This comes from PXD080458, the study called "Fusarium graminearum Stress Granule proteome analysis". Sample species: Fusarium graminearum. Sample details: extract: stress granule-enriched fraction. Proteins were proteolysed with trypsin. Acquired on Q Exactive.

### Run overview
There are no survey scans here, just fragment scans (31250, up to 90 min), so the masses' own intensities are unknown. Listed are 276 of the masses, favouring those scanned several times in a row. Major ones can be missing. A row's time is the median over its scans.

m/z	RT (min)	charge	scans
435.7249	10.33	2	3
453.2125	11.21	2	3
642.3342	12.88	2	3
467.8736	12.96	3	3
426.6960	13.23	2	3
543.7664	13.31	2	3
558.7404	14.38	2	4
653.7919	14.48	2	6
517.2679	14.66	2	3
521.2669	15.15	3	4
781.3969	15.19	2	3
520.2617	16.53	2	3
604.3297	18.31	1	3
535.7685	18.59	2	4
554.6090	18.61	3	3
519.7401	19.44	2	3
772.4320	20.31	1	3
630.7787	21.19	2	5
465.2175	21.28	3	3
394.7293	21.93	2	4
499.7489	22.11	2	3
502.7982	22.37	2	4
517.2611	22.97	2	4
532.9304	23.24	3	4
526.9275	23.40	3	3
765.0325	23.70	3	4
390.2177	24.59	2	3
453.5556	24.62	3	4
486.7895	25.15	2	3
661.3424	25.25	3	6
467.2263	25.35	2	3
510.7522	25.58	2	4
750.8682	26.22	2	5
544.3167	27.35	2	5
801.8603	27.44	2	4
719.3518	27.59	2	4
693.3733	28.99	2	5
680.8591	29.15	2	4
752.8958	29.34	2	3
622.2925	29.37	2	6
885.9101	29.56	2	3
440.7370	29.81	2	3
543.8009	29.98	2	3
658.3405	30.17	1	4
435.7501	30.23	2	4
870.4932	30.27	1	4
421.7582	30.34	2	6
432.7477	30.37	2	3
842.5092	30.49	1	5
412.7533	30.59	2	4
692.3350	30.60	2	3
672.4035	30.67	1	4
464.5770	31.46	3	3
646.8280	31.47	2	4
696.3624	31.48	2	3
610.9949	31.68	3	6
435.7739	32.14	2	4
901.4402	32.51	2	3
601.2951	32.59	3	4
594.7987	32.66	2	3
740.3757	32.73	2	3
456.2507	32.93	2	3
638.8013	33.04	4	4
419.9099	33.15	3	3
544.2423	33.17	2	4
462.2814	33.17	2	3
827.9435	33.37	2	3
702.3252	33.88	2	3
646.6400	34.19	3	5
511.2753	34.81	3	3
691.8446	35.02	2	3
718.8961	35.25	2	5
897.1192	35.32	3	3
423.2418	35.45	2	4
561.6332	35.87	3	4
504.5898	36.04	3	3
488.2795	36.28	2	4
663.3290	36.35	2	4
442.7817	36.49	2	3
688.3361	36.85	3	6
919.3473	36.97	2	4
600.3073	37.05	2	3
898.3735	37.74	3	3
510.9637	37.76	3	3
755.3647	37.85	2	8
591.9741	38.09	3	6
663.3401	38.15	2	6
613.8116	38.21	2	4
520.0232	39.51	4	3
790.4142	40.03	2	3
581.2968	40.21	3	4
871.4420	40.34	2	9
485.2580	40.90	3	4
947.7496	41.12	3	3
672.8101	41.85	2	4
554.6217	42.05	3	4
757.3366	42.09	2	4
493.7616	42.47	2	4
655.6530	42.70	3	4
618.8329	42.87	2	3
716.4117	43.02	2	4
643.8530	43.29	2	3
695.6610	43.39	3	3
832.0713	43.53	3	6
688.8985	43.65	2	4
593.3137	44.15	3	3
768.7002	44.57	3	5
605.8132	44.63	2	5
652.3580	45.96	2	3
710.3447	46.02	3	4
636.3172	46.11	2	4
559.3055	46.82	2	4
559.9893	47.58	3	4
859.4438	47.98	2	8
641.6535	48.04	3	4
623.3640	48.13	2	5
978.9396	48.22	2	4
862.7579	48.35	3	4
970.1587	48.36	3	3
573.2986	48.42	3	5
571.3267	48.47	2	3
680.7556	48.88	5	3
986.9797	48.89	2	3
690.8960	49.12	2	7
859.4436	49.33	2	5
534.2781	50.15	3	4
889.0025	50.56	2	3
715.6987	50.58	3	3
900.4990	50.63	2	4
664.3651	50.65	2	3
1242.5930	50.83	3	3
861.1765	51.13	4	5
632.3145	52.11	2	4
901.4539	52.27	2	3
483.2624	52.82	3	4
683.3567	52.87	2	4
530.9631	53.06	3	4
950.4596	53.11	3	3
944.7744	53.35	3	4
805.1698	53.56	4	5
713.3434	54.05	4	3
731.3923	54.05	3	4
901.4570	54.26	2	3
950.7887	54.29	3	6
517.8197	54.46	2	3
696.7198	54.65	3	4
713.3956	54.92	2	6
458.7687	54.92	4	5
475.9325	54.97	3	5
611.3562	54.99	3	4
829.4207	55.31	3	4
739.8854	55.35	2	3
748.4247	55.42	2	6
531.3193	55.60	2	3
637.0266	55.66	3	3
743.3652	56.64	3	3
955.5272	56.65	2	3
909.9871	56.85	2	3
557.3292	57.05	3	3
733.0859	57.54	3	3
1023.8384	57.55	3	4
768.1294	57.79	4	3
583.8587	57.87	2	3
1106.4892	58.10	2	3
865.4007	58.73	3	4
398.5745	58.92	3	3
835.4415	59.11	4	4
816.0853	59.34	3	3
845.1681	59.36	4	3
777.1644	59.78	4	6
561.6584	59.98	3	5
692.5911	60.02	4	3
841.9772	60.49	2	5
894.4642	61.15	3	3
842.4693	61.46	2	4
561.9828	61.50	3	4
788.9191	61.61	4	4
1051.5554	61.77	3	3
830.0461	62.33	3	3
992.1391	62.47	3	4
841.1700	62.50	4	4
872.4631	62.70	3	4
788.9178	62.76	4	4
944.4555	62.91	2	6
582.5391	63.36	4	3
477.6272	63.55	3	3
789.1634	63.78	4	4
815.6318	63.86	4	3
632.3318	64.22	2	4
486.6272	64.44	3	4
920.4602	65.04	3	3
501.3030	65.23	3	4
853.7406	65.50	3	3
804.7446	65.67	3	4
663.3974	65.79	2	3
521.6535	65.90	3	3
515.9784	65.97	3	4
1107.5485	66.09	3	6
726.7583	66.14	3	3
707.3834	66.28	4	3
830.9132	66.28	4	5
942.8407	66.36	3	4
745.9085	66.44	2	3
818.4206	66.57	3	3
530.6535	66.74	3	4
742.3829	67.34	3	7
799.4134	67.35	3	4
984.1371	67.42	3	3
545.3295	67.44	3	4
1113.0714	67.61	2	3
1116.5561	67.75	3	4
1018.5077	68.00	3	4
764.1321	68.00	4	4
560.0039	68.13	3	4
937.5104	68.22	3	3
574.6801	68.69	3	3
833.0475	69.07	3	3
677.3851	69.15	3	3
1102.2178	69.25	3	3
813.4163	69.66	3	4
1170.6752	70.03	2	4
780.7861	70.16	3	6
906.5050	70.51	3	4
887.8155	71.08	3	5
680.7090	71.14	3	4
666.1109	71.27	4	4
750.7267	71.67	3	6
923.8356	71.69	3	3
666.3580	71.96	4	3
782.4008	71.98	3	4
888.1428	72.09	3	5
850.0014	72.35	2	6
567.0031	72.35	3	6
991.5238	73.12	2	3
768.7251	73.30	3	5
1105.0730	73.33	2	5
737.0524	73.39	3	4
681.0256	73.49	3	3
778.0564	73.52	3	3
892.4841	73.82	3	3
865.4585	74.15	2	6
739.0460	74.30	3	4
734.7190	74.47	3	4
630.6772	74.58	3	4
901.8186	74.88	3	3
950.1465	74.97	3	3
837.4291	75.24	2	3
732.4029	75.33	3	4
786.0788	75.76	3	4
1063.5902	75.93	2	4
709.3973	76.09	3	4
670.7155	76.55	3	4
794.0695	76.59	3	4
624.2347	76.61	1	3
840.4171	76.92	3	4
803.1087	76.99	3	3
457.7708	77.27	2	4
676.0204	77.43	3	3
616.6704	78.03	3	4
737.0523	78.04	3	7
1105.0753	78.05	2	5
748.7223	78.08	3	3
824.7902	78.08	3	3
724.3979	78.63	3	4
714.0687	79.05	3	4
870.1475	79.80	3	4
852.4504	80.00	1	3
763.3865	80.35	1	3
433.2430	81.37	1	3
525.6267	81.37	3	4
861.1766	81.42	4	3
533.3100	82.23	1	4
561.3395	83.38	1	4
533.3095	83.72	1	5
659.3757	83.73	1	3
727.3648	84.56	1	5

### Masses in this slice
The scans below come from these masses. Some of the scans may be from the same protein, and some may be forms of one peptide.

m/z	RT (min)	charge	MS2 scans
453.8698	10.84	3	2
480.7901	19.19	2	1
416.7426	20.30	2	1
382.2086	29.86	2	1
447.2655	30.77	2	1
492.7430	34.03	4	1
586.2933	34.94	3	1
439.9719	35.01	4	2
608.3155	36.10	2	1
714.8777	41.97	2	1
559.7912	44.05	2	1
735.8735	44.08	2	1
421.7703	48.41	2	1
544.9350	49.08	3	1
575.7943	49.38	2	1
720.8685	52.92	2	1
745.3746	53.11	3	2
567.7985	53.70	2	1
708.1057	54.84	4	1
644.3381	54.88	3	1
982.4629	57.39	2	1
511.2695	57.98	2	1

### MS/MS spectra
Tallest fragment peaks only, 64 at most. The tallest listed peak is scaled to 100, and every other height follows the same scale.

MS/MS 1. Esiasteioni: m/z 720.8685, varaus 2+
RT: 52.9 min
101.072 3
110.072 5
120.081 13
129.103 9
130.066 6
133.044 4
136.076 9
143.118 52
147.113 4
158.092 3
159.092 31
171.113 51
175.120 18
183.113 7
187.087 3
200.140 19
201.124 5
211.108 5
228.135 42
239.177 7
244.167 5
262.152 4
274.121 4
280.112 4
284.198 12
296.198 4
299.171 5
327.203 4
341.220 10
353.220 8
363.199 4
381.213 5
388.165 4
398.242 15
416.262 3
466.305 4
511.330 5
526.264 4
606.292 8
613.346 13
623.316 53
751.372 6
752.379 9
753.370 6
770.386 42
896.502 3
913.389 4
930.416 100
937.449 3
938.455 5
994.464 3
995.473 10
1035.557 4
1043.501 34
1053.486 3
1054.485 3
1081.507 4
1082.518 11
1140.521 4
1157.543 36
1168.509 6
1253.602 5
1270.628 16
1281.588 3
Peptide matches:
  AVLNIC(cam)FPYTSR (prob. 99%)
From: Alkyl transferase (FUG_LOCUS431655, A0A2H3FIY1, Gibberella zeae)
Peak annotations:
120.081  immonium F
133.044  immonium C(cam)
136.076  immonium Y
143.118  a2+
158.092  y1-NH3+
171.113  b2+
175.120  y1+
200.140  int. LN-CO
228.135  int. LN
262.152  y2+
274.121  int. IC(cam)
284.198  b3+
327.203  int. VLN
341.220  int. LNI
363.199  y3+
381.213  b4-NH3+
388.165  int. NIC(cam)
398.242  b4+
511.330  b5+
526.264  y4+
606.292  y5-NH3+
623.316  y5+
752.379  y6-H2O+
770.386  y6+
913.389  y7-NH3+
930.416  y7+
1043.501  y8+
1140.521  y9-NH3+
1157.543  y9+
1253.602  y10-NH3+
1270.628  y10+

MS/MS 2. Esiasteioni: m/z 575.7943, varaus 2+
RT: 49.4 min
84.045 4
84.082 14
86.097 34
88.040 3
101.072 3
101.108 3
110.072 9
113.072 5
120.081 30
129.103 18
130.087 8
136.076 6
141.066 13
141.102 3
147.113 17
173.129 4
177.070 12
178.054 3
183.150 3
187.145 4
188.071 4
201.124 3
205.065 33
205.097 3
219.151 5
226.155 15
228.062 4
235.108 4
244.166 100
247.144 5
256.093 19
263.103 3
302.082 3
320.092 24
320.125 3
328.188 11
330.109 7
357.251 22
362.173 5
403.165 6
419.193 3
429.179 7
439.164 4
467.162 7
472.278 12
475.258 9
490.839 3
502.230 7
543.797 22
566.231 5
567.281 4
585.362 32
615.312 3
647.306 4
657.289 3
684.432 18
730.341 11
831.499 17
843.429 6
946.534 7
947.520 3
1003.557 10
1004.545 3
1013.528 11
Peptide matches:
  M(ox)GDFVLDLPK (prob. 99%)
From: Uncharacterized protein (FUG_LOCUS251783, A0A679NV90, Gibberella zeae)
Peak annotations:
84.082  immonium K-NH3
86.097  immonium L/I
88.040  immonium D
101.108  immonium K
120.081  immonium F
129.103  y1-H2O+
130.087  y1-NH3+
141.066  b2-CH4SO+
147.113  y1+
177.070  a2+
205.065  b2+
219.151  int. FV-CO
226.155  y2-H2O+
235.108  int. DF-CO
244.166  y2+
247.144  int. FV
256.093  b3-CH4SO+
263.103  int. DF
302.082  b3-H2O+
320.092  b3+
320.125  int. GDF
328.188  int. VLD
357.251  y3+
362.173  int. DFV
403.165  b4-CH4SO+
419.193  int. GDFV
439.164  a4+
467.162  b4+
472.278  y4+
475.258  int. DFVL
502.230  b5-CH4SO+
543.797  prec-CH4SO++
566.231  b5+
567.281  prec-NH3++
585.362  y5+
615.312  b6-CH4SO+
684.432  y6+
730.341  b7-CH4SO+
831.499  y7+
843.429  b8-CH4SO+
946.534  y8+
1003.557  y9+

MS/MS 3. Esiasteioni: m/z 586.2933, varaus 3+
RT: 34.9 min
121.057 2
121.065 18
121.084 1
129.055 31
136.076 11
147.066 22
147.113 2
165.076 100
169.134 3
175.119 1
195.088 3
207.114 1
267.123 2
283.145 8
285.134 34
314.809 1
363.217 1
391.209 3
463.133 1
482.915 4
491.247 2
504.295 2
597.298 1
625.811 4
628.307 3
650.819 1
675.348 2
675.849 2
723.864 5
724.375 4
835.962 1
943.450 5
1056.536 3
Peptide matches:
  FYPVGHISLDHTNEK (prob. 99%)
From: Uncharacterized protein (FUG_LOCUS251783, A0A679NV90, Gibberella zeae)
Peak annotations:
136.076  immonium Y
147.113  y1+
283.145  a2+
482.915  y13+++
491.247  y4+
597.298  y10++
625.811  y11++
628.307  y5+
675.348  y12++
675.849  y12++ M+1
943.450  y8+
1056.536  y9+

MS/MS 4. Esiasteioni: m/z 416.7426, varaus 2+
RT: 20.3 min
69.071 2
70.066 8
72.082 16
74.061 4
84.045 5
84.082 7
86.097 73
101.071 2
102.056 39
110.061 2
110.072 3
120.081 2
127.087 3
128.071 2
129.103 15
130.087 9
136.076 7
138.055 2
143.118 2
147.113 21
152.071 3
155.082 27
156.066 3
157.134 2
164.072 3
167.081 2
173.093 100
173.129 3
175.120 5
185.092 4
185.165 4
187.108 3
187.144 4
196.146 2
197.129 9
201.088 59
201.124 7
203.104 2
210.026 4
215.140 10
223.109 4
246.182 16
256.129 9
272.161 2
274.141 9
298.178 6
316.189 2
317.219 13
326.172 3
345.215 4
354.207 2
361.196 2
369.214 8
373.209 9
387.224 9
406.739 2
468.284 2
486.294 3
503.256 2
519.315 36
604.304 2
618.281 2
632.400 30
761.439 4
Peptide matches:
  AEITTAVK (prob. 99%)
From: Alkyl transferase (FUG_LOCUS431655, A0A2H3FIY1, Gibberella zeae)
Peak annotations:
72.082  immonium V
74.061  immonium T
84.045  immonium E-H2O
84.082  immonium K-NH3
86.097  immonium L/I
102.056  immonium E
129.103  y1-H2O+
130.087  y1-NH3+
147.113  y1+
173.093  a2+
185.092  int. TT-H2O
187.144  int. IT-CO
197.129  int. IT-H2O
201.088  b2+
201.124  y4-NH3++
203.104  int. TT
215.140  int. IT
246.182  y2+
256.129  int. TTA-H2O
272.161  int. TAV
274.141  int. TTA
298.178  int. ITT-H2O
316.189  int. ITT
317.219  y3+
373.209  int. TTAV
387.224  int. ITTA
519.315  y5+
632.400  y6+
761.439  y7+

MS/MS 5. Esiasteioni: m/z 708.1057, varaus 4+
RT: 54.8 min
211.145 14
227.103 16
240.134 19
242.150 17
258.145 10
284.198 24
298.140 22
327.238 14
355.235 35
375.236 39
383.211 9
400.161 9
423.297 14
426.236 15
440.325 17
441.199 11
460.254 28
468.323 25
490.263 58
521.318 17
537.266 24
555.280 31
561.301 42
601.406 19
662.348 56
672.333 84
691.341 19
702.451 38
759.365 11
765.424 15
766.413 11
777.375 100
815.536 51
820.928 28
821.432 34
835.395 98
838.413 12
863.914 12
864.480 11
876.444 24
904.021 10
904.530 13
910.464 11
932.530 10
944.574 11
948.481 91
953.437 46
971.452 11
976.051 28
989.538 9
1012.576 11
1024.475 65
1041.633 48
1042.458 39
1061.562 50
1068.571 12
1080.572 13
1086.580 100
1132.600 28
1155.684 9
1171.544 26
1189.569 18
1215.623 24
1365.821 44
Peptide matches:
  ESLELHFDAFPAEKEPLVDTADSLR (prob. 90%)
From: Uncharacterized protein (FUG_LOCUS251783, A0A679NV90, Gibberella zeae)
Peak annotations:
298.140  int. PAE
375.236  y3+
400.161  int. HFD
426.236  int. PAEK
441.199  b4-H2O+
490.263  y4+
555.280  int. PAEKE
561.301  y5+
662.348  y6+
691.341  b6-H2O+
759.365  y7-H2O+
777.375  y7+
820.928  y15++
821.432  y15++ M+1
838.413  b7-H2O+
876.444  y8+
953.437  b8-H2O+
971.452  b8+
1024.475  b9-H2O+
1068.571  y10-H2O+
1086.580  y10+
1171.544  b10-H2O+
1215.623  y11+
Another precursor seems to contribute: VASGPDTKPLNPELTSLLLR [z=3] - b3+ 258.145, y5+ 601.406, y6+ 702.451, y7+ 815.536, y8+ 944.574, y9+ 1041.633, b11+ 1080.572, y12+ 1365.821

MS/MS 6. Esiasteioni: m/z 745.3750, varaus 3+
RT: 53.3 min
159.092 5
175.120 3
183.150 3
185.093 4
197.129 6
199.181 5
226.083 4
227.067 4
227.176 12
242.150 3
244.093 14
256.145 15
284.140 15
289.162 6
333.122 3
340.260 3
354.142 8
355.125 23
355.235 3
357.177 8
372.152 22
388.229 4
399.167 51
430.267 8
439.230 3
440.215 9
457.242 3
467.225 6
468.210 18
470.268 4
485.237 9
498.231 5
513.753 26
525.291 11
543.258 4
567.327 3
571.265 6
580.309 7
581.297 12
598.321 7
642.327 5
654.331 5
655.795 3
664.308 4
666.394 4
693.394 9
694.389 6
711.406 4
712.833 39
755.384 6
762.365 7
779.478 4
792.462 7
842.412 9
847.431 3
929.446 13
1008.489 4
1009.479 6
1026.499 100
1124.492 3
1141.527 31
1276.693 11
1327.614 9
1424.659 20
Peptide matches:
  QDQILLVPWDPSSTEHVNR (prob. 99%)
From: Uncharacterized protein (FUG_LOCUS251783, A0A679NV90, Gibberella zeae)
Peak annotations:
159.092  immonium W
175.120  y1+
185.093  int. PS
197.129  int. VP
199.181  int. IL-CO
226.083  b2-H2O+
227.067  b2-NH3+
227.176  int. IL
242.150  int. QI
244.093  b2+
256.145  int. PW-CO
284.140  int. PW
289.162  y2+
340.260  int. ILL
354.142  b3-H2O+
355.125  b3-NH3+
355.235  int. QIL
357.177  int. DQI
372.152  b3+
388.229  y3+
399.167  int. PWD
457.242  a4+
467.225  b4-H2O+
468.210  b4-NH3+
485.237  b4+
513.753  y9++
525.291  y4+
571.265  y10++
580.309  b5-H2O+
581.297  b5-NH3+
598.321  b5+
654.331  y5+
655.795  y11-NH3++
664.308  y11++
693.394  b6-H2O+
711.406  b6+
712.833  y12++
755.384  y6+
762.365  y13++
792.462  b7-H2O+
842.412  y7+
929.446  y8+
1008.489  y9-H2O+
1009.479  y9-NH3+
1026.499  y9+
1124.492  y10-NH3+
1141.527  y10+
1327.614  y11+
1424.659  y12+

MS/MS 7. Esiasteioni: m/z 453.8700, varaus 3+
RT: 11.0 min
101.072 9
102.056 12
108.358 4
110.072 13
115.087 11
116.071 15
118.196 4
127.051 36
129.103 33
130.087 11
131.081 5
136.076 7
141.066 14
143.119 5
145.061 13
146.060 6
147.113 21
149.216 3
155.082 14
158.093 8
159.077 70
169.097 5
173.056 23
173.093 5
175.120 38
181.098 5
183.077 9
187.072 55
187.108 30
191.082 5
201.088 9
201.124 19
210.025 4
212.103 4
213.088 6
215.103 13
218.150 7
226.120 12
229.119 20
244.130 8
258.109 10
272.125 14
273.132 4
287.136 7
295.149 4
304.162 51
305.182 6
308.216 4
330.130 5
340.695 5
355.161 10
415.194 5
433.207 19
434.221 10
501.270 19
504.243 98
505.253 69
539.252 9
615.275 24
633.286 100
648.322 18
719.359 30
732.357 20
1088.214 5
Peptide matches: none found

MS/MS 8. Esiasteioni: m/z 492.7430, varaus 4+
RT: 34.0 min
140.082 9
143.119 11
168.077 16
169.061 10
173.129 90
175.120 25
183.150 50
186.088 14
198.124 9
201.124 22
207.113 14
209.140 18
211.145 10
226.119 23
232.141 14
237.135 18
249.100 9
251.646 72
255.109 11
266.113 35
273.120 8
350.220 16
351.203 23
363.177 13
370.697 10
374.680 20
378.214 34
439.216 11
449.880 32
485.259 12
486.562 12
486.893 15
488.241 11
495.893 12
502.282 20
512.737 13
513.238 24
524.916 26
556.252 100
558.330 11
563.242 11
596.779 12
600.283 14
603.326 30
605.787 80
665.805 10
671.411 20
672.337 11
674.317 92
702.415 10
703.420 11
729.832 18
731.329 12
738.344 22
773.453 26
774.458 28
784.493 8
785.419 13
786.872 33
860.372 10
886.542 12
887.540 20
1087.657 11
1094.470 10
Peptide matches:
  QGPIPQHVSFEMDGNRR (prob. 99%)
From: Alkyl transferase (FUG_LOCUS431655, A0A2H3FIY1, Gibberella zeae)
Peak annotations:
168.077  b2-H2O+
169.061  b2-NH3+
175.120  y1+
183.150  int. PI-CO
186.088  b2+
198.124  int. PQ-CO
209.140  int. HV-CO
211.145  int. PI
226.119  int. PQ
237.135  int. HV
251.646  y4++
266.113  b3-NH3+
363.177  int. PQH
370.697  b7-H2O++
374.680  y6++
378.214  b4-H2O+
449.880  y11+++
485.259  y4-NH3+
488.241  prec-H2O++++
502.282  y4+
512.737  y8++
524.916  y13+++
556.252  y9++
596.779  y10-H2O++
600.283  y5-NH3+
603.326  b6-H2O+
605.787  y10++
665.805  y11-NH3++
674.317  y11++
729.832  y12-NH3++
731.329  y6-NH3+
738.344  y12++
786.872  y13++
860.372  y7-NH3+
1094.470  y9-NH3+

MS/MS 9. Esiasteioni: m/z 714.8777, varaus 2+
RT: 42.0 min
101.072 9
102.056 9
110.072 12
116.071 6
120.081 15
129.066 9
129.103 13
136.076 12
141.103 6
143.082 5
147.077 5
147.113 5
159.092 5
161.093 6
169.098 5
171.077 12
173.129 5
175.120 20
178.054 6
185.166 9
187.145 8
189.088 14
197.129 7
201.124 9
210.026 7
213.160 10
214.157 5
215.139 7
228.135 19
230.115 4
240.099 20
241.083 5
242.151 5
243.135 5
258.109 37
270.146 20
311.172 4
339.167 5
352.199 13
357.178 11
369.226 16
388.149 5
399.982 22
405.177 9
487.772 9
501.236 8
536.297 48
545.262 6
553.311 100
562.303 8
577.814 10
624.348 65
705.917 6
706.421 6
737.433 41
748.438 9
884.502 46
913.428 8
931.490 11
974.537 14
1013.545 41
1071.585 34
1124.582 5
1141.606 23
Peptide matches:
  STVQEFLAPSPPR (prob. 99%)
From: Alkyl transferase (FUG_LOCUS431655, A0A2H3FIY1, Gibberella zeae)
Peak annotations:
101.072  immonium Q
102.056  immonium E
120.081  immonium F
141.103  int. AP-CO
161.093  a2+
169.098  int. AP
171.077  b2-H2O+
173.129  int. TV-CO
175.120  y1+
189.088  b2+
201.124  int. TV
228.135  int. VQ
230.115  int. QE-CO
240.099  int. QE-H2O
258.109  int. QE
270.146  b3-H2O+
339.167  int. VQE-H2O
352.199  y3-NH3+
357.178  int. VQE
369.226  y3+
405.177  int. QEF
545.262  b5+
553.311  y5+
562.303  y10-H2O++
624.348  y6+
737.433  y7+
884.502  y8+
1013.545  y9+
1124.582  y10-NH3+
1141.606  y10+

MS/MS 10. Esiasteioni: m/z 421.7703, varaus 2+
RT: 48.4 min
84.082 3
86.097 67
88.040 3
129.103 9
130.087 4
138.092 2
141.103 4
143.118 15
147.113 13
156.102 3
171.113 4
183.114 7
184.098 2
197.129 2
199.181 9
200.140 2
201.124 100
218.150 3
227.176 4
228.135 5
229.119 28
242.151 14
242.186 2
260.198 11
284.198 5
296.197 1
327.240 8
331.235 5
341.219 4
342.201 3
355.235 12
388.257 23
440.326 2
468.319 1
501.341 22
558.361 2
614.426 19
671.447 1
Peptide matches:
  DLLIGALK (prob. 98%)
From: Alkyl transferase (FUG_LOCUS431655, A0A2H3FIY1, Gibberella zeae)
Peak annotations:
84.082  immonium K-NH3
86.097  immonium L/I
88.040  a1+
129.103  y1-H2O+
130.087  y1-NH3+
143.118  int. IG-CO
147.113  y1+
171.113  int. IG
199.181  int. LL-CO
201.124  a2+
227.176  int. LL
229.119  b2+
242.151  int. IGA
242.186  y2-H2O+
260.198  y2+
284.198  int. LIG
331.235  y3+
342.201  b3+
355.235  int. LIGA
388.257  y4+
501.341  y5+
614.426  y6+

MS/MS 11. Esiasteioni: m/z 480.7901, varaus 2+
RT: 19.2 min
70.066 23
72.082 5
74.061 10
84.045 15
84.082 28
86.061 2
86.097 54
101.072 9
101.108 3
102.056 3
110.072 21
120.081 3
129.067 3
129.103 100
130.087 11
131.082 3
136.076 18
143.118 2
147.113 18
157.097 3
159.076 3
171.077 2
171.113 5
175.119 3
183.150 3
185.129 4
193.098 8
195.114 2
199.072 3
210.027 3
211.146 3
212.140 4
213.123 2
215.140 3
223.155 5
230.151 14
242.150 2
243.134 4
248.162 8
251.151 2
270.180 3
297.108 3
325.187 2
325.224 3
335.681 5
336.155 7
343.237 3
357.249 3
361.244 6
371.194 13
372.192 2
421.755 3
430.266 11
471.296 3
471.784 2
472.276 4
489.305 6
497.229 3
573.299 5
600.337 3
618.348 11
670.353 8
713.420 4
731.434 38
Peptide matches:
  TKLEQLTK (prob. 99%)
From: Alkyl transferase (FUG_LOCUS431655, A0A2H3FIY1, Gibberella zeae)
Peak annotations:
74.061  a1+
84.045  immonium E-H2O
84.082  immonium K-NH3
86.097  immonium L/I
101.072  immonium Q
101.108  immonium K
102.056  immonium E
129.103  y1-H2O+
130.087  y1-NH3+
147.113  y1+
212.140  b2-H2O+
213.123  b2-NH3+
230.151  b2+
248.162  y2+
325.224  b3-H2O+
343.237  b3+
361.244  y3+
371.194  int. LEQ
421.755  y7-NH3++
430.266  y7++
471.296  y4-H2O+
471.784  prec-H2O++
472.276  b4+
489.305  y4+
600.337  b5+
618.348  y5+
713.420  b6+
731.434  y6+

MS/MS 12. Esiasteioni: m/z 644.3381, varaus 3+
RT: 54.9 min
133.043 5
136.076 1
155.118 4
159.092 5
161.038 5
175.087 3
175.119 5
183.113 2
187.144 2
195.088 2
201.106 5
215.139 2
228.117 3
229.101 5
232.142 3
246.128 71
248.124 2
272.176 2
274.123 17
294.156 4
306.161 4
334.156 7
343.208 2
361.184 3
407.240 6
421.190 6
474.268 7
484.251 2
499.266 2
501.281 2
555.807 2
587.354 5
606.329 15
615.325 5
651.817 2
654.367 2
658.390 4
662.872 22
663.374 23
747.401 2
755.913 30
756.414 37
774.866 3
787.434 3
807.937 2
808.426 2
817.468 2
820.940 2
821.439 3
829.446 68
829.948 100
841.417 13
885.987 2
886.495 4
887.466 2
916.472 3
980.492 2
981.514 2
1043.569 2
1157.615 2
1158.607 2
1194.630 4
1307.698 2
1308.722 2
Peptide matches:
  C(cam)IFWITLRPENPQTR (prob. 99%)
From: Uncharacterized protein (FUG_LOCUS251783, A0A679NV90, Gibberella zeae)
Peak annotations:
133.043  a1+
159.092  immonium W
175.119  y1+
187.144  int. IT-CO
215.139  int. IT
246.128  a2+
274.123  b2+
306.161  int. FW-CO
334.156  int. FW
421.190  b3+
484.251  y4-NH3+
499.266  y8++
501.281  y4+
555.807  y9++
606.329  y10++
615.325  y5+
654.367  y11-NH3++
662.872  y11++
663.374  y11++ M+1
747.401  y12-NH3++
755.913  y12++
756.414  y12++ M+1
820.940  y13-NH3++
821.439  y13-NH3++ M+1
829.446  y13++
829.948  y13++ M+1
841.417  y7+
885.987  y14++
916.472  b7-H2O+
980.492  y8-NH3+
1194.630  y10-NH3+
1307.698  y11-NH3+

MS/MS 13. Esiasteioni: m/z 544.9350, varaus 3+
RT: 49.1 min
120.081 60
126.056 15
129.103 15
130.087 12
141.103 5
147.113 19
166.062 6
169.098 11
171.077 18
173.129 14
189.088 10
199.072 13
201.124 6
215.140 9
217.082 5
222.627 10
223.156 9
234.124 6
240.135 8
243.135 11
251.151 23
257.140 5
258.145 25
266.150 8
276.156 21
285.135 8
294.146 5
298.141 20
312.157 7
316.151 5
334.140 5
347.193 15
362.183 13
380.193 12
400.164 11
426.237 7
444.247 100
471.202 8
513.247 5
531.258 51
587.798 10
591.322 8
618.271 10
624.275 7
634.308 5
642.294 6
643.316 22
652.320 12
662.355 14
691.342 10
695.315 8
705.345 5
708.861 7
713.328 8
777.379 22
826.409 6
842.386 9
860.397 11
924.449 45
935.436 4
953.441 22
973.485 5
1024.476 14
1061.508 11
Peptide matches:
  ESLELHFDAFPAEK (prob. 99%)
From: Uncharacterized protein (FUG_LOCUS251783, A0A679NV90, Gibberella zeae)
Peak annotations:
120.081  immonium F
129.103  y1-H2O+
130.087  y1-NH3+
141.103  int. PA-CO
147.113  y1+
169.098  int. PA
173.129  int. SL-CO
189.088  a2+
199.072  b2-H2O+
201.124  int. SL
215.140  int. LE-CO
217.082  b2+
222.627  y4++
223.156  int. LH-CO
243.135  int. LE
251.151  int. LH
257.140  int. HF-CO
258.145  y2-H2O+
276.156  y2+
285.135  int. HF
298.141  int. PAE
312.157  b3-H2O+
334.140  int. FDA
347.193  y3+
362.183  int. ELH-H2O
380.193  int. ELH
400.164  int. HFD
426.237  y4-H2O+
444.247  y4+
471.202  int. HFDA
513.247  int. LHFD
531.258  y9++
587.798  y10++
643.316  y11-H2O++
652.320  y11++
662.355  y6+
691.342  b6-H2O+
708.861  y12++
777.379  y7+
924.449  y8+
953.441  b8-H2O+
1024.476  b9-H2O+
1061.508  y9+

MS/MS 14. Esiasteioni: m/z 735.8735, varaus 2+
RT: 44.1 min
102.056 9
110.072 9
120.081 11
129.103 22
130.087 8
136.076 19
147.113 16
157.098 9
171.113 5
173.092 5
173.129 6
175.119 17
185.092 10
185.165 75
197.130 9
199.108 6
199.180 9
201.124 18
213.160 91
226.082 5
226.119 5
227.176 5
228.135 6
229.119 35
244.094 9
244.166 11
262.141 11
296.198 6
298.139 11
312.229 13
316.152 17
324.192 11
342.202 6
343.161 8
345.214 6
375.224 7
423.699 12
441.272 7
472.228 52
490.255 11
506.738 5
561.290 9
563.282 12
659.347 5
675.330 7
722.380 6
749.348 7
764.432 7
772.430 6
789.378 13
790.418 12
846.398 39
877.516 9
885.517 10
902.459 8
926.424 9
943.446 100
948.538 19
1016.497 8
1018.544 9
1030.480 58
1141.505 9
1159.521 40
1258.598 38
Peptide matches:
  VIVESPPGEWAMR (prob. 99%)
From: Alkyl transferase (FUG_LOCUS431655, A0A2H3FIY1, Gibberella zeae)
Peak annotations:
102.056  immonium E
157.098  int. SP-CO
175.119  y1+
185.092  int. SP
185.165  a2+
201.124  int. VE-CO
213.160  b2+
229.119  int. VE
298.139  int. VES-H2O
312.229  b3+
316.152  int. VES
324.192  int. IVE-H2O
342.202  int. IVE
423.699  y7++
441.272  b4+
472.228  y8++
506.738  y9-H2O++
563.282  y4+
749.348  y6+
846.398  y7+
926.424  y8-NH3+
943.446  y8+
1030.480  y9+
1141.505  y10-H2O+
1159.521  y10+
1258.598  y11+

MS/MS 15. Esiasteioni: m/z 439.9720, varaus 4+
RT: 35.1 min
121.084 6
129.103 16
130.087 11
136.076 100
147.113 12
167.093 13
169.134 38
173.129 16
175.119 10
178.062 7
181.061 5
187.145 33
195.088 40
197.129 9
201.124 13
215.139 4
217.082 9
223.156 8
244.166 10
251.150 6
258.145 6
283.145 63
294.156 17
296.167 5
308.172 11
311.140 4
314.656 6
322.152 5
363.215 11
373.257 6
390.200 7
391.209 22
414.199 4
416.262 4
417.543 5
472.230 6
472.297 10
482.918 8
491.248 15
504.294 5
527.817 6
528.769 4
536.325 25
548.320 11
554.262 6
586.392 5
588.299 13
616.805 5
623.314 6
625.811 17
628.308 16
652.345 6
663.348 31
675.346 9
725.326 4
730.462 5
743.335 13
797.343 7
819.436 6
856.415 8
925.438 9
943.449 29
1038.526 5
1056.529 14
The same neutral mass as scan 3, in a different charge state and at about the same time. Recurring here: scan 3's y1+, y4+, y5+, y8+, y9+, y11++, y12++ and y13+++.
Peptide matches:
  FYPVGHISLDHTNEK (prob. 99%)
From: Uncharacterized protein (FUG_LOCUS251783, A0A679NV90, Gibberella zeae)
Peak annotations:
129.103  y1-H2O+
130.087  y1-NH3+
136.076  immonium Y
147.113  y1+
167.093  int. GH-CO
169.134  int. PV-CO
173.129  int. IS-CO
195.088  int. GH
197.129  int. PV
201.124  int. IS
223.156  int. HI-CO
251.150  int. HI
258.145  y2-H2O+
283.145  a2+
294.156  int. VGH
308.172  int. GHI
311.140  b2+
314.656  y5++
390.200  y3+
391.209  int. PVGH
417.543  y11+++
472.230  y8++
482.918  y13+++
491.248  y4+
504.294  int. PVGHI
528.769  y9++
588.299  y10-H2O++
616.805  y11-H2O++
625.811  y11++
628.308  y5+
675.346  y12++
725.326  y6-H2O+
743.335  y6+
856.415  y7+
925.438  y8-H2O+
943.449  y8+
1038.526  y9-H2O+
1056.529  y9+

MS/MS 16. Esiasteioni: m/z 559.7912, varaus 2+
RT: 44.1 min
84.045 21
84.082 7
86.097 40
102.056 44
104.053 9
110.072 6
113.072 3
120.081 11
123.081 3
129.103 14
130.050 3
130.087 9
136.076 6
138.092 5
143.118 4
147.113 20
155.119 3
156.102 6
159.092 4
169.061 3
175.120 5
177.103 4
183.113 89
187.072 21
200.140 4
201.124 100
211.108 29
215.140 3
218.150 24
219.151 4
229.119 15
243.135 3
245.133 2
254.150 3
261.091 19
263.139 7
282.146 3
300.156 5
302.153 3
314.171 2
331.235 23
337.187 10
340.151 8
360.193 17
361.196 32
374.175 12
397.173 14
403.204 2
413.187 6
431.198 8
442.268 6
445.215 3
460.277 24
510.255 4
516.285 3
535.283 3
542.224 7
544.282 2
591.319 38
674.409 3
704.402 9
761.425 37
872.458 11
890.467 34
Peptide matches:
  EVEGLMELAK (prob. 99%)
From: Alkyl transferase (FUG_LOCUS431655, A0A2H3FIY1, Gibberella zeae)
Peak annotations:
84.045  immonium E-H2O
84.082  immonium K-NH3
86.097  immonium L/I
102.056  a1+
104.053  immonium M
129.103  y1-H2O+
130.087  y1-NH3+
147.113  y1+
169.061  int. EG-H2O
187.072  int. EG
200.140  y2-H2O+
201.124  a2+
211.108  b2-H2O+
215.140  int. EL-CO
218.150  y2+
229.119  b2+
243.135  int. EL
245.133  int. LM
261.091  int. ME
282.146  int. EGL-H2O
300.156  int. EGL
302.153  int. GLM
314.171  int. ELA
331.235  y3+
340.151  b3-H2O+
374.175  int. LME
397.173  b4-H2O+
431.198  int. EGLM
442.268  y4-H2O+
445.215  int. MELA
460.277  y4+
510.255  b5-H2O+
591.319  y5+
704.402  y6+
761.425  y7+
872.458  y8-H2O+
890.467  y8+

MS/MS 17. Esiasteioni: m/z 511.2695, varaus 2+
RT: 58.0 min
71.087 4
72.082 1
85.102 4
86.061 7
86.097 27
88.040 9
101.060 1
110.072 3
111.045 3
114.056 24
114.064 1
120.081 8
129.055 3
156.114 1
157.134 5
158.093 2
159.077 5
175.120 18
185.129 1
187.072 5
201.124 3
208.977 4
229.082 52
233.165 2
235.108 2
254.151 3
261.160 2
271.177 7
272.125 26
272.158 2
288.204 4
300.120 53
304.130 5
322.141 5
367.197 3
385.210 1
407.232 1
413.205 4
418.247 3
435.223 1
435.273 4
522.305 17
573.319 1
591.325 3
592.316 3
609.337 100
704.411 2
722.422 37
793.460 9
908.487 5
Peptide matches:
  (ac)-ADAISSFIR (prob. 99%)
From: Alkyl transferase (FUG_LOCUS431655, A0A2H3FIY1, Gibberella zeae)
Peak annotations:
86.061  a1+
86.097  immonium L/I
88.040  immonium D
114.056  b1+
120.081  immonium F
157.134  int. AI-CO
158.093  y1-NH3+
159.077  int. DA-CO
175.120  y1+
185.129  int. AI
187.072  int. DA
201.124  int. IS
229.082  b2+
233.165  int. FI-CO
235.108  int. SF
261.160  int. FI
271.177  y2-NH3+
272.125  a3+
288.204  y2+
300.120  b3+
304.130  int. SSF-H2O
322.141  int. SSF
385.210  a4+
413.205  b4+
418.247  y3-NH3+
435.223  int. ISSF
435.273  y3+
522.305  y4+
591.325  y5-H2O+
592.316  y5-NH3+
609.337  y5+
704.411  y6-H2O+
722.422  y6+
793.460  y7+
908.487  y8+

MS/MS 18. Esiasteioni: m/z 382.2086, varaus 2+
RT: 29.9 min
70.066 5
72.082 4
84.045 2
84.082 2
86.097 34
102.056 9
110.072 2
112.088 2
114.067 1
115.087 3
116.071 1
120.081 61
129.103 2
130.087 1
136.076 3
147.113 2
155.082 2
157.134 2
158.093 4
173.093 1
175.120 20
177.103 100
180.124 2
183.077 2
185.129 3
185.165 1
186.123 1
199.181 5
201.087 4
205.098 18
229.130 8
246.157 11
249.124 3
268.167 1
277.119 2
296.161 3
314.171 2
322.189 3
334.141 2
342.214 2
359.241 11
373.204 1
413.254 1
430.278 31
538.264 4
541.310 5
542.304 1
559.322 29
Peptide matches:
  GFEALAR (prob. 99%)
From: Alkyl transferase (FUG_LOCUS431655, A0A2H3FIY1, Gibberella zeae)
Peak annotations:
84.045  immonium E-H2O
86.097  immonium L/I
102.056  immonium E
112.088  immonium R-NH3
120.081  immonium F
157.134  int. AL-CO
158.093  y1-NH3+
173.093  int. EA-CO
175.120  y1+
177.103  a2+
183.077  int. EA-H2O
185.129  int. AL
201.087  int. EA
205.098  b2+
229.130  y2-NH3+
246.157  y2+
249.124  int. FE-CO
277.119  int. FE
296.161  int. EAL-H2O
314.171  int. EAL
334.141  b3+
342.214  y3-NH3+
359.241  y3+
373.204  prec-H2O++
413.254  y4-NH3+
430.278  y4+
541.310  y5-H2O+
559.322  y5+

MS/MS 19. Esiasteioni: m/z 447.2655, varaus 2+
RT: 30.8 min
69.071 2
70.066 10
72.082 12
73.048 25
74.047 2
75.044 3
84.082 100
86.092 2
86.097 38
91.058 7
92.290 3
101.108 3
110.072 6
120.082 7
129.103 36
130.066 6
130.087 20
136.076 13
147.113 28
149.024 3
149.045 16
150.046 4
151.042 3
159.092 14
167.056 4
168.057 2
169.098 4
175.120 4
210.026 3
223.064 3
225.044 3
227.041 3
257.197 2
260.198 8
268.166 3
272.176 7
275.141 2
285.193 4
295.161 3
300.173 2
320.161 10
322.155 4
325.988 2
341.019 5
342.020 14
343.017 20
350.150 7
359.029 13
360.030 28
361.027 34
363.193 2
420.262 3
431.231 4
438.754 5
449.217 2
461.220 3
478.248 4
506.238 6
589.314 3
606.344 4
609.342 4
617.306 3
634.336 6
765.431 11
Peptide matches:
  KGVYWIK (prob. 95%)
From: Uncharacterized protein (FUG_LOCUS251783, A0A679NV90, Gibberella zeae)
Peak annotations:
72.082  immonium V
84.082  immonium K-NH3
86.097  immonium L/I
101.108  a1+
129.103  y1-H2O+
130.087  y1-NH3+
136.076  immonium Y
147.113  y1+
159.092  immonium W
169.098  b2-NH3+
257.197  a3+
260.198  y2+
268.166  b3-NH3+
285.193  b3+
320.161  int. GVY
431.231  b4-NH3+
438.754  prec-NH3++
449.217  int. VYW
506.238  int. GVYW
606.344  a5+
609.342  y4+
617.306  b5-NH3+
634.336  b5+
765.431  y6+

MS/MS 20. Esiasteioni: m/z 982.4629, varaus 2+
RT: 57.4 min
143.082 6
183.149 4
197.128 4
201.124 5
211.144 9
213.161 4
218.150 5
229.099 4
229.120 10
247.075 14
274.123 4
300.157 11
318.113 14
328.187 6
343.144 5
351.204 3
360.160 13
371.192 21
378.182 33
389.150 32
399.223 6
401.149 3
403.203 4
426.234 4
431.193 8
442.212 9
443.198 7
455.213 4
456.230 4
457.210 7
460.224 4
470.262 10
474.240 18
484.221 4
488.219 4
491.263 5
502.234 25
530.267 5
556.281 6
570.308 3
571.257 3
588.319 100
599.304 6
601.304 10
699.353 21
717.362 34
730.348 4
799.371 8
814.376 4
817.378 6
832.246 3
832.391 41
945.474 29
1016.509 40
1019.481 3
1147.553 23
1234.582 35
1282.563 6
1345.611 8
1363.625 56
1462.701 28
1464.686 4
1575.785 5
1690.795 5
Peptide matches:
  AAMDLVESMAIDEPLC(cam)AK (prob. 99%)
From: Uncharacterized protein (FUG_LOCUS251783, A0A679NV90, Gibberella zeae)
Peak annotations:
143.082  b2+
183.149  int. PL-CO
201.124  y2-NH3+
211.144  int. PL
213.161  int. LV
218.150  y2+
229.120  int. DL
247.075  int. MD
274.123  b3+
300.157  int. AID
318.113  int. AMD
328.187  int. DLV
360.160  int. MDL
378.182  y3+
389.150  b4+
403.203  int. SMAI
442.212  int. PLC(cam)A
455.213  int. IDEP
474.240  y4-NH3+
484.221  b5-H2O+
491.263  y4+
502.234  b5+
588.319  y5+
601.304  b6+
699.353  y6-H2O+
717.362  y6+
730.348  b7+
799.371  b8-H2O+
814.376  y7-H2O+
817.378  b8+
832.391  y7+
945.474  y8+
1016.509  y9+
1147.553  y10+
1234.582  y11+
1345.611  y12-H2O+
1363.625  y12+
1462.701  y13+
1575.785  y14+
1690.795  y15+

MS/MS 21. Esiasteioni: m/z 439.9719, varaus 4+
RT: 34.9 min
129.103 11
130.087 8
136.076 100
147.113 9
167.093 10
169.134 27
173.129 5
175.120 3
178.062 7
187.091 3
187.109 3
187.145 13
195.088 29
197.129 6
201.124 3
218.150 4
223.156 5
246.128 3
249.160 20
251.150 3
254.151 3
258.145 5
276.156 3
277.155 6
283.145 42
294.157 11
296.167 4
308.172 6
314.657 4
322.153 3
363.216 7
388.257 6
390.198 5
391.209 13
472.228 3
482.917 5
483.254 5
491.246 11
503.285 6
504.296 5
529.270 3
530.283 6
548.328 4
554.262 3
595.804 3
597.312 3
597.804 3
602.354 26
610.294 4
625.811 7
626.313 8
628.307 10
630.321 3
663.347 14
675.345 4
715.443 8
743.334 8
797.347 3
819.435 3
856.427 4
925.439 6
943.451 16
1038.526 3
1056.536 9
The same precursor as scan 15 and at about the same time. The peaks in common include scan 15's y5++, y6+, y8+, y8++, y9+, y11++, y12++ and y13+++.
Peptide matches:
  FYPVGHISLDHTNEK (prob. 99%)
From: Uncharacterized protein (FUG_LOCUS251783, A0A679NV90, Gibberella zeae)
Peak annotations:
129.103  y1-H2O+
130.087  y1-NH3+
136.076  immonium Y
147.113  y1+
167.093  int. GH-CO
169.134  int. PV-CO
173.129  int. IS-CO
187.091  y3-NH3++
195.088  int. GH
197.129  int. PV
201.124  int. IS
223.156  int. HI-CO
246.128  y4++
251.150  int. HI
254.151  int. PVG
258.145  y2-H2O+
276.156  y2+
283.145  a2+
294.157  int. VGH
308.172  int. GHI
314.657  y5++
390.198  y3+
391.209  int. PVGH
472.228  y8++
482.917  y13+++
483.254  y13+++ M+1
491.246  y4+
504.296  int. PVGHI
610.294  y5-H2O+
625.811  y11++
626.313  y11++ M+1
628.307  y5+
675.345  y12++
743.334  y6+
925.439  y8-H2O+
943.451  y8+
1038.526  y9-H2O+
1056.536  y9+

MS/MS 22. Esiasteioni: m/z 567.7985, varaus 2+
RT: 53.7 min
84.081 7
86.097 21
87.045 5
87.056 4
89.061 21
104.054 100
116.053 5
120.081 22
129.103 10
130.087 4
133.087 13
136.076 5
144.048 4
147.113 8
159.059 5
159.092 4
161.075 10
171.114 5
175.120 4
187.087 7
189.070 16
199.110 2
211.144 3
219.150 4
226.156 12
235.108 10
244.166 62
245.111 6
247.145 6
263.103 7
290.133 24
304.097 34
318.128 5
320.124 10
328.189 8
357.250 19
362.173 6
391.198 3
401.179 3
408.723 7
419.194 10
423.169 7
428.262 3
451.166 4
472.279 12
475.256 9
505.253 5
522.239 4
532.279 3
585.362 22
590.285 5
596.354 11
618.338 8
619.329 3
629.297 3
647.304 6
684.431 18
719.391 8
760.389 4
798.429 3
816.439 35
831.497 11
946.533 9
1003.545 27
Against scan 2, the neutral mass is about 15.99 Da lighter. Recurring here: scan 2's y2+, y3+, y4+, y5+, y6+, y7+, y8+ and y9+. Moved by the same mass: scan 2's b2+ to 189.070, b3+ to 304.097, b4+ to 451.166.
Peptide matches:
  MGDFVLDLPK (prob. 99%)
From: Uncharacterized protein (FUG_LOCUS251783, A0A679NV90, Gibberella zeae)
Peak annotations:
84.081  immonium K-NH3
86.097  immonium L/I
104.054  immonium M
120.081  immonium F
129.103  y1-H2O+
130.087  y1-NH3+
147.113  y1+
161.075  a2+
189.070  b2+
211.144  int. LP
219.150  int. FV-CO
226.156  y2-H2O+
235.108  int. DF-CO
244.166  y2+
247.145  int. FV
263.103  int. DF
304.097  b3+
320.124  int. GDF
328.189  int. VLD
357.250  y3+
362.173  int. DFV
419.194  int. GDFV
423.169  a4+
451.166  b4+
472.279  y4+
475.256  int. DFVL
585.362  y5+
684.431  y6+
831.497  y7+
946.533  y8+
1003.545  y9+

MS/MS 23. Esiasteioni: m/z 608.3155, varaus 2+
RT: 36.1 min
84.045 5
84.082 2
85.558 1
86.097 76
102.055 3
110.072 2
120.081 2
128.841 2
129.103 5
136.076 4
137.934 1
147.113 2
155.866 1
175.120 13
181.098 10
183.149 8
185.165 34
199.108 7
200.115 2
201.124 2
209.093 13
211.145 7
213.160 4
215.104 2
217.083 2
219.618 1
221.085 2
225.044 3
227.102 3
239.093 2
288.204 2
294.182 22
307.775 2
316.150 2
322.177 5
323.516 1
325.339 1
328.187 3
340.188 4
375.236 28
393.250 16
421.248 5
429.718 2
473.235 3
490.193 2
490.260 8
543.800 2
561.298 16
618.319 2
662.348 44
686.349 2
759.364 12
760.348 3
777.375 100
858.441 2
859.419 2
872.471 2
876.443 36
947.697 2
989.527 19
Against scan 5, this peptide measures about 1613.78 Da lighter. The peaks in common include that scan's y3+, y4+, y5+, y6+, y7+ and y8+.
Peptide matches:
  EPLVDTADSLR (prob. 99%)
From: Uncharacterized protein (FUG_LOCUS251783, A0A679NV90, Gibberella zeae)
Peak annotations:
84.045  immonium E-H2O
86.097  immonium L/I
102.055  a1+
175.120  y1+
183.149  int. PL-CO
185.165  int. LV-CO
199.108  a2+
201.124  int. SL
209.093  b2-H2O+
211.145  int. PL
213.160  int. LV
215.104  int. VD
217.083  int. DT
227.102  b2+
288.204  y2+
316.150  int. VDT
322.177  b3-H2O+
328.187  int. LVD
340.188  b3+
375.236  y3+
421.248  b4-H2O+
429.718  y8-H2O++
473.235  y4-NH3+
490.260  y4+
543.800  y10++
561.298  y5+
662.348  y6+
759.364  y7-H2O+
760.348  y7-NH3+
777.375  y7+
858.441  y8-H2O+
859.419  y8-NH3+
876.443  y8+
989.527  y9+

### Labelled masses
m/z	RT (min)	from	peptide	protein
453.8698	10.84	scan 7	unlabelled	-
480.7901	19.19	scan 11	TKLEQLTK	Alkyl transferase (A0A2H3FIY1)
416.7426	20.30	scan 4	AEITTAVK	Alkyl transferase (A0A2H3FIY1)
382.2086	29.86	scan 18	GFEALAR	Alkyl transferase (A0A2H3FIY1)
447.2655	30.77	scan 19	KGVYWIK	Uncharacterized protein (A0A679NV90)
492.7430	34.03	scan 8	QGPIPQHVSFEMDGNRR	Alkyl transferase (A0A2H3FIY1)
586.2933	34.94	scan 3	FYPVGHISLDHTNEK	Uncharacterized protein (A0A679NV90)
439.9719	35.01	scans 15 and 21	FYPVGHISLDHTNEK	Uncharacterized protein (A0A679NV90)
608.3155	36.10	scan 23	EPLVDTADSLR	Uncharacterized protein (A0A679NV90)
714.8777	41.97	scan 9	STVQEFLAPSPPR	Alkyl transferase (A0A2H3FIY1)
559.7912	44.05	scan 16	EVEGLMELAK	Alkyl transferase (A0A2H3FIY1)
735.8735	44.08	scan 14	VIVESPPGEWAMR	Alkyl transferase (A0A2H3FIY1)
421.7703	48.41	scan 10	DLLIGALK	Alkyl transferase (A0A2H3FIY1)
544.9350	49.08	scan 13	ESLELHFDAFPAEK	Uncharacterized protein (A0A679NV90)
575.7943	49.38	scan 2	M(ox)GDFVLDLPK	Uncharacterized protein (A0A679NV90)
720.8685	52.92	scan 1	AVLNIC(cam)FPYTSR	Alkyl transferase (A0A2H3FIY1)
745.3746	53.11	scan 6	QDQILLVPWDPSSTEHVNR	Uncharacterized protein (A0A679NV90)
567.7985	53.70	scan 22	MGDFVLDLPK	Uncharacterized protein (A0A679NV90)
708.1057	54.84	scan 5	ESLELHFDAFPAEKEPLVDTADSLR	Uncharacterized protein (A0A679NV90)
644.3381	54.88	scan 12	C(cam)IFWITLRPENPQTR	Uncharacterized protein (A0A679NV90)
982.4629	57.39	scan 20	AAMDLVESMAIDEPLC(cam)AK	Uncharacterized protein (A0A679NV90)
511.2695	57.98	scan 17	(ac)-ADAISSFIR	Alkyl transferase (A0A2H3FIY1)

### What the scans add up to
- Scans 1, 4, 8, 9, 10, 11, 14, 16, 17 and 18: 10 peptides of Alkyl transferase (FUG_LOCUS431655, A0A2H3FIY1, Gibberella zeae). These scans cover residues 2-10, 12-24, 28-52, 68-74, 103-120 and 162-194 of its 363 residues.
- Scans 2, 3, 5, 6, 12, 13, 15, 19, 20, 21, 22 and 23: 9 peptides of Uncharacterized protein (FUG_LOCUS251783, A0A679NV90, Gibberella zeae). These scans cover residues 7-25, 53-92, 103-134 and 150-167 of its 231 residues.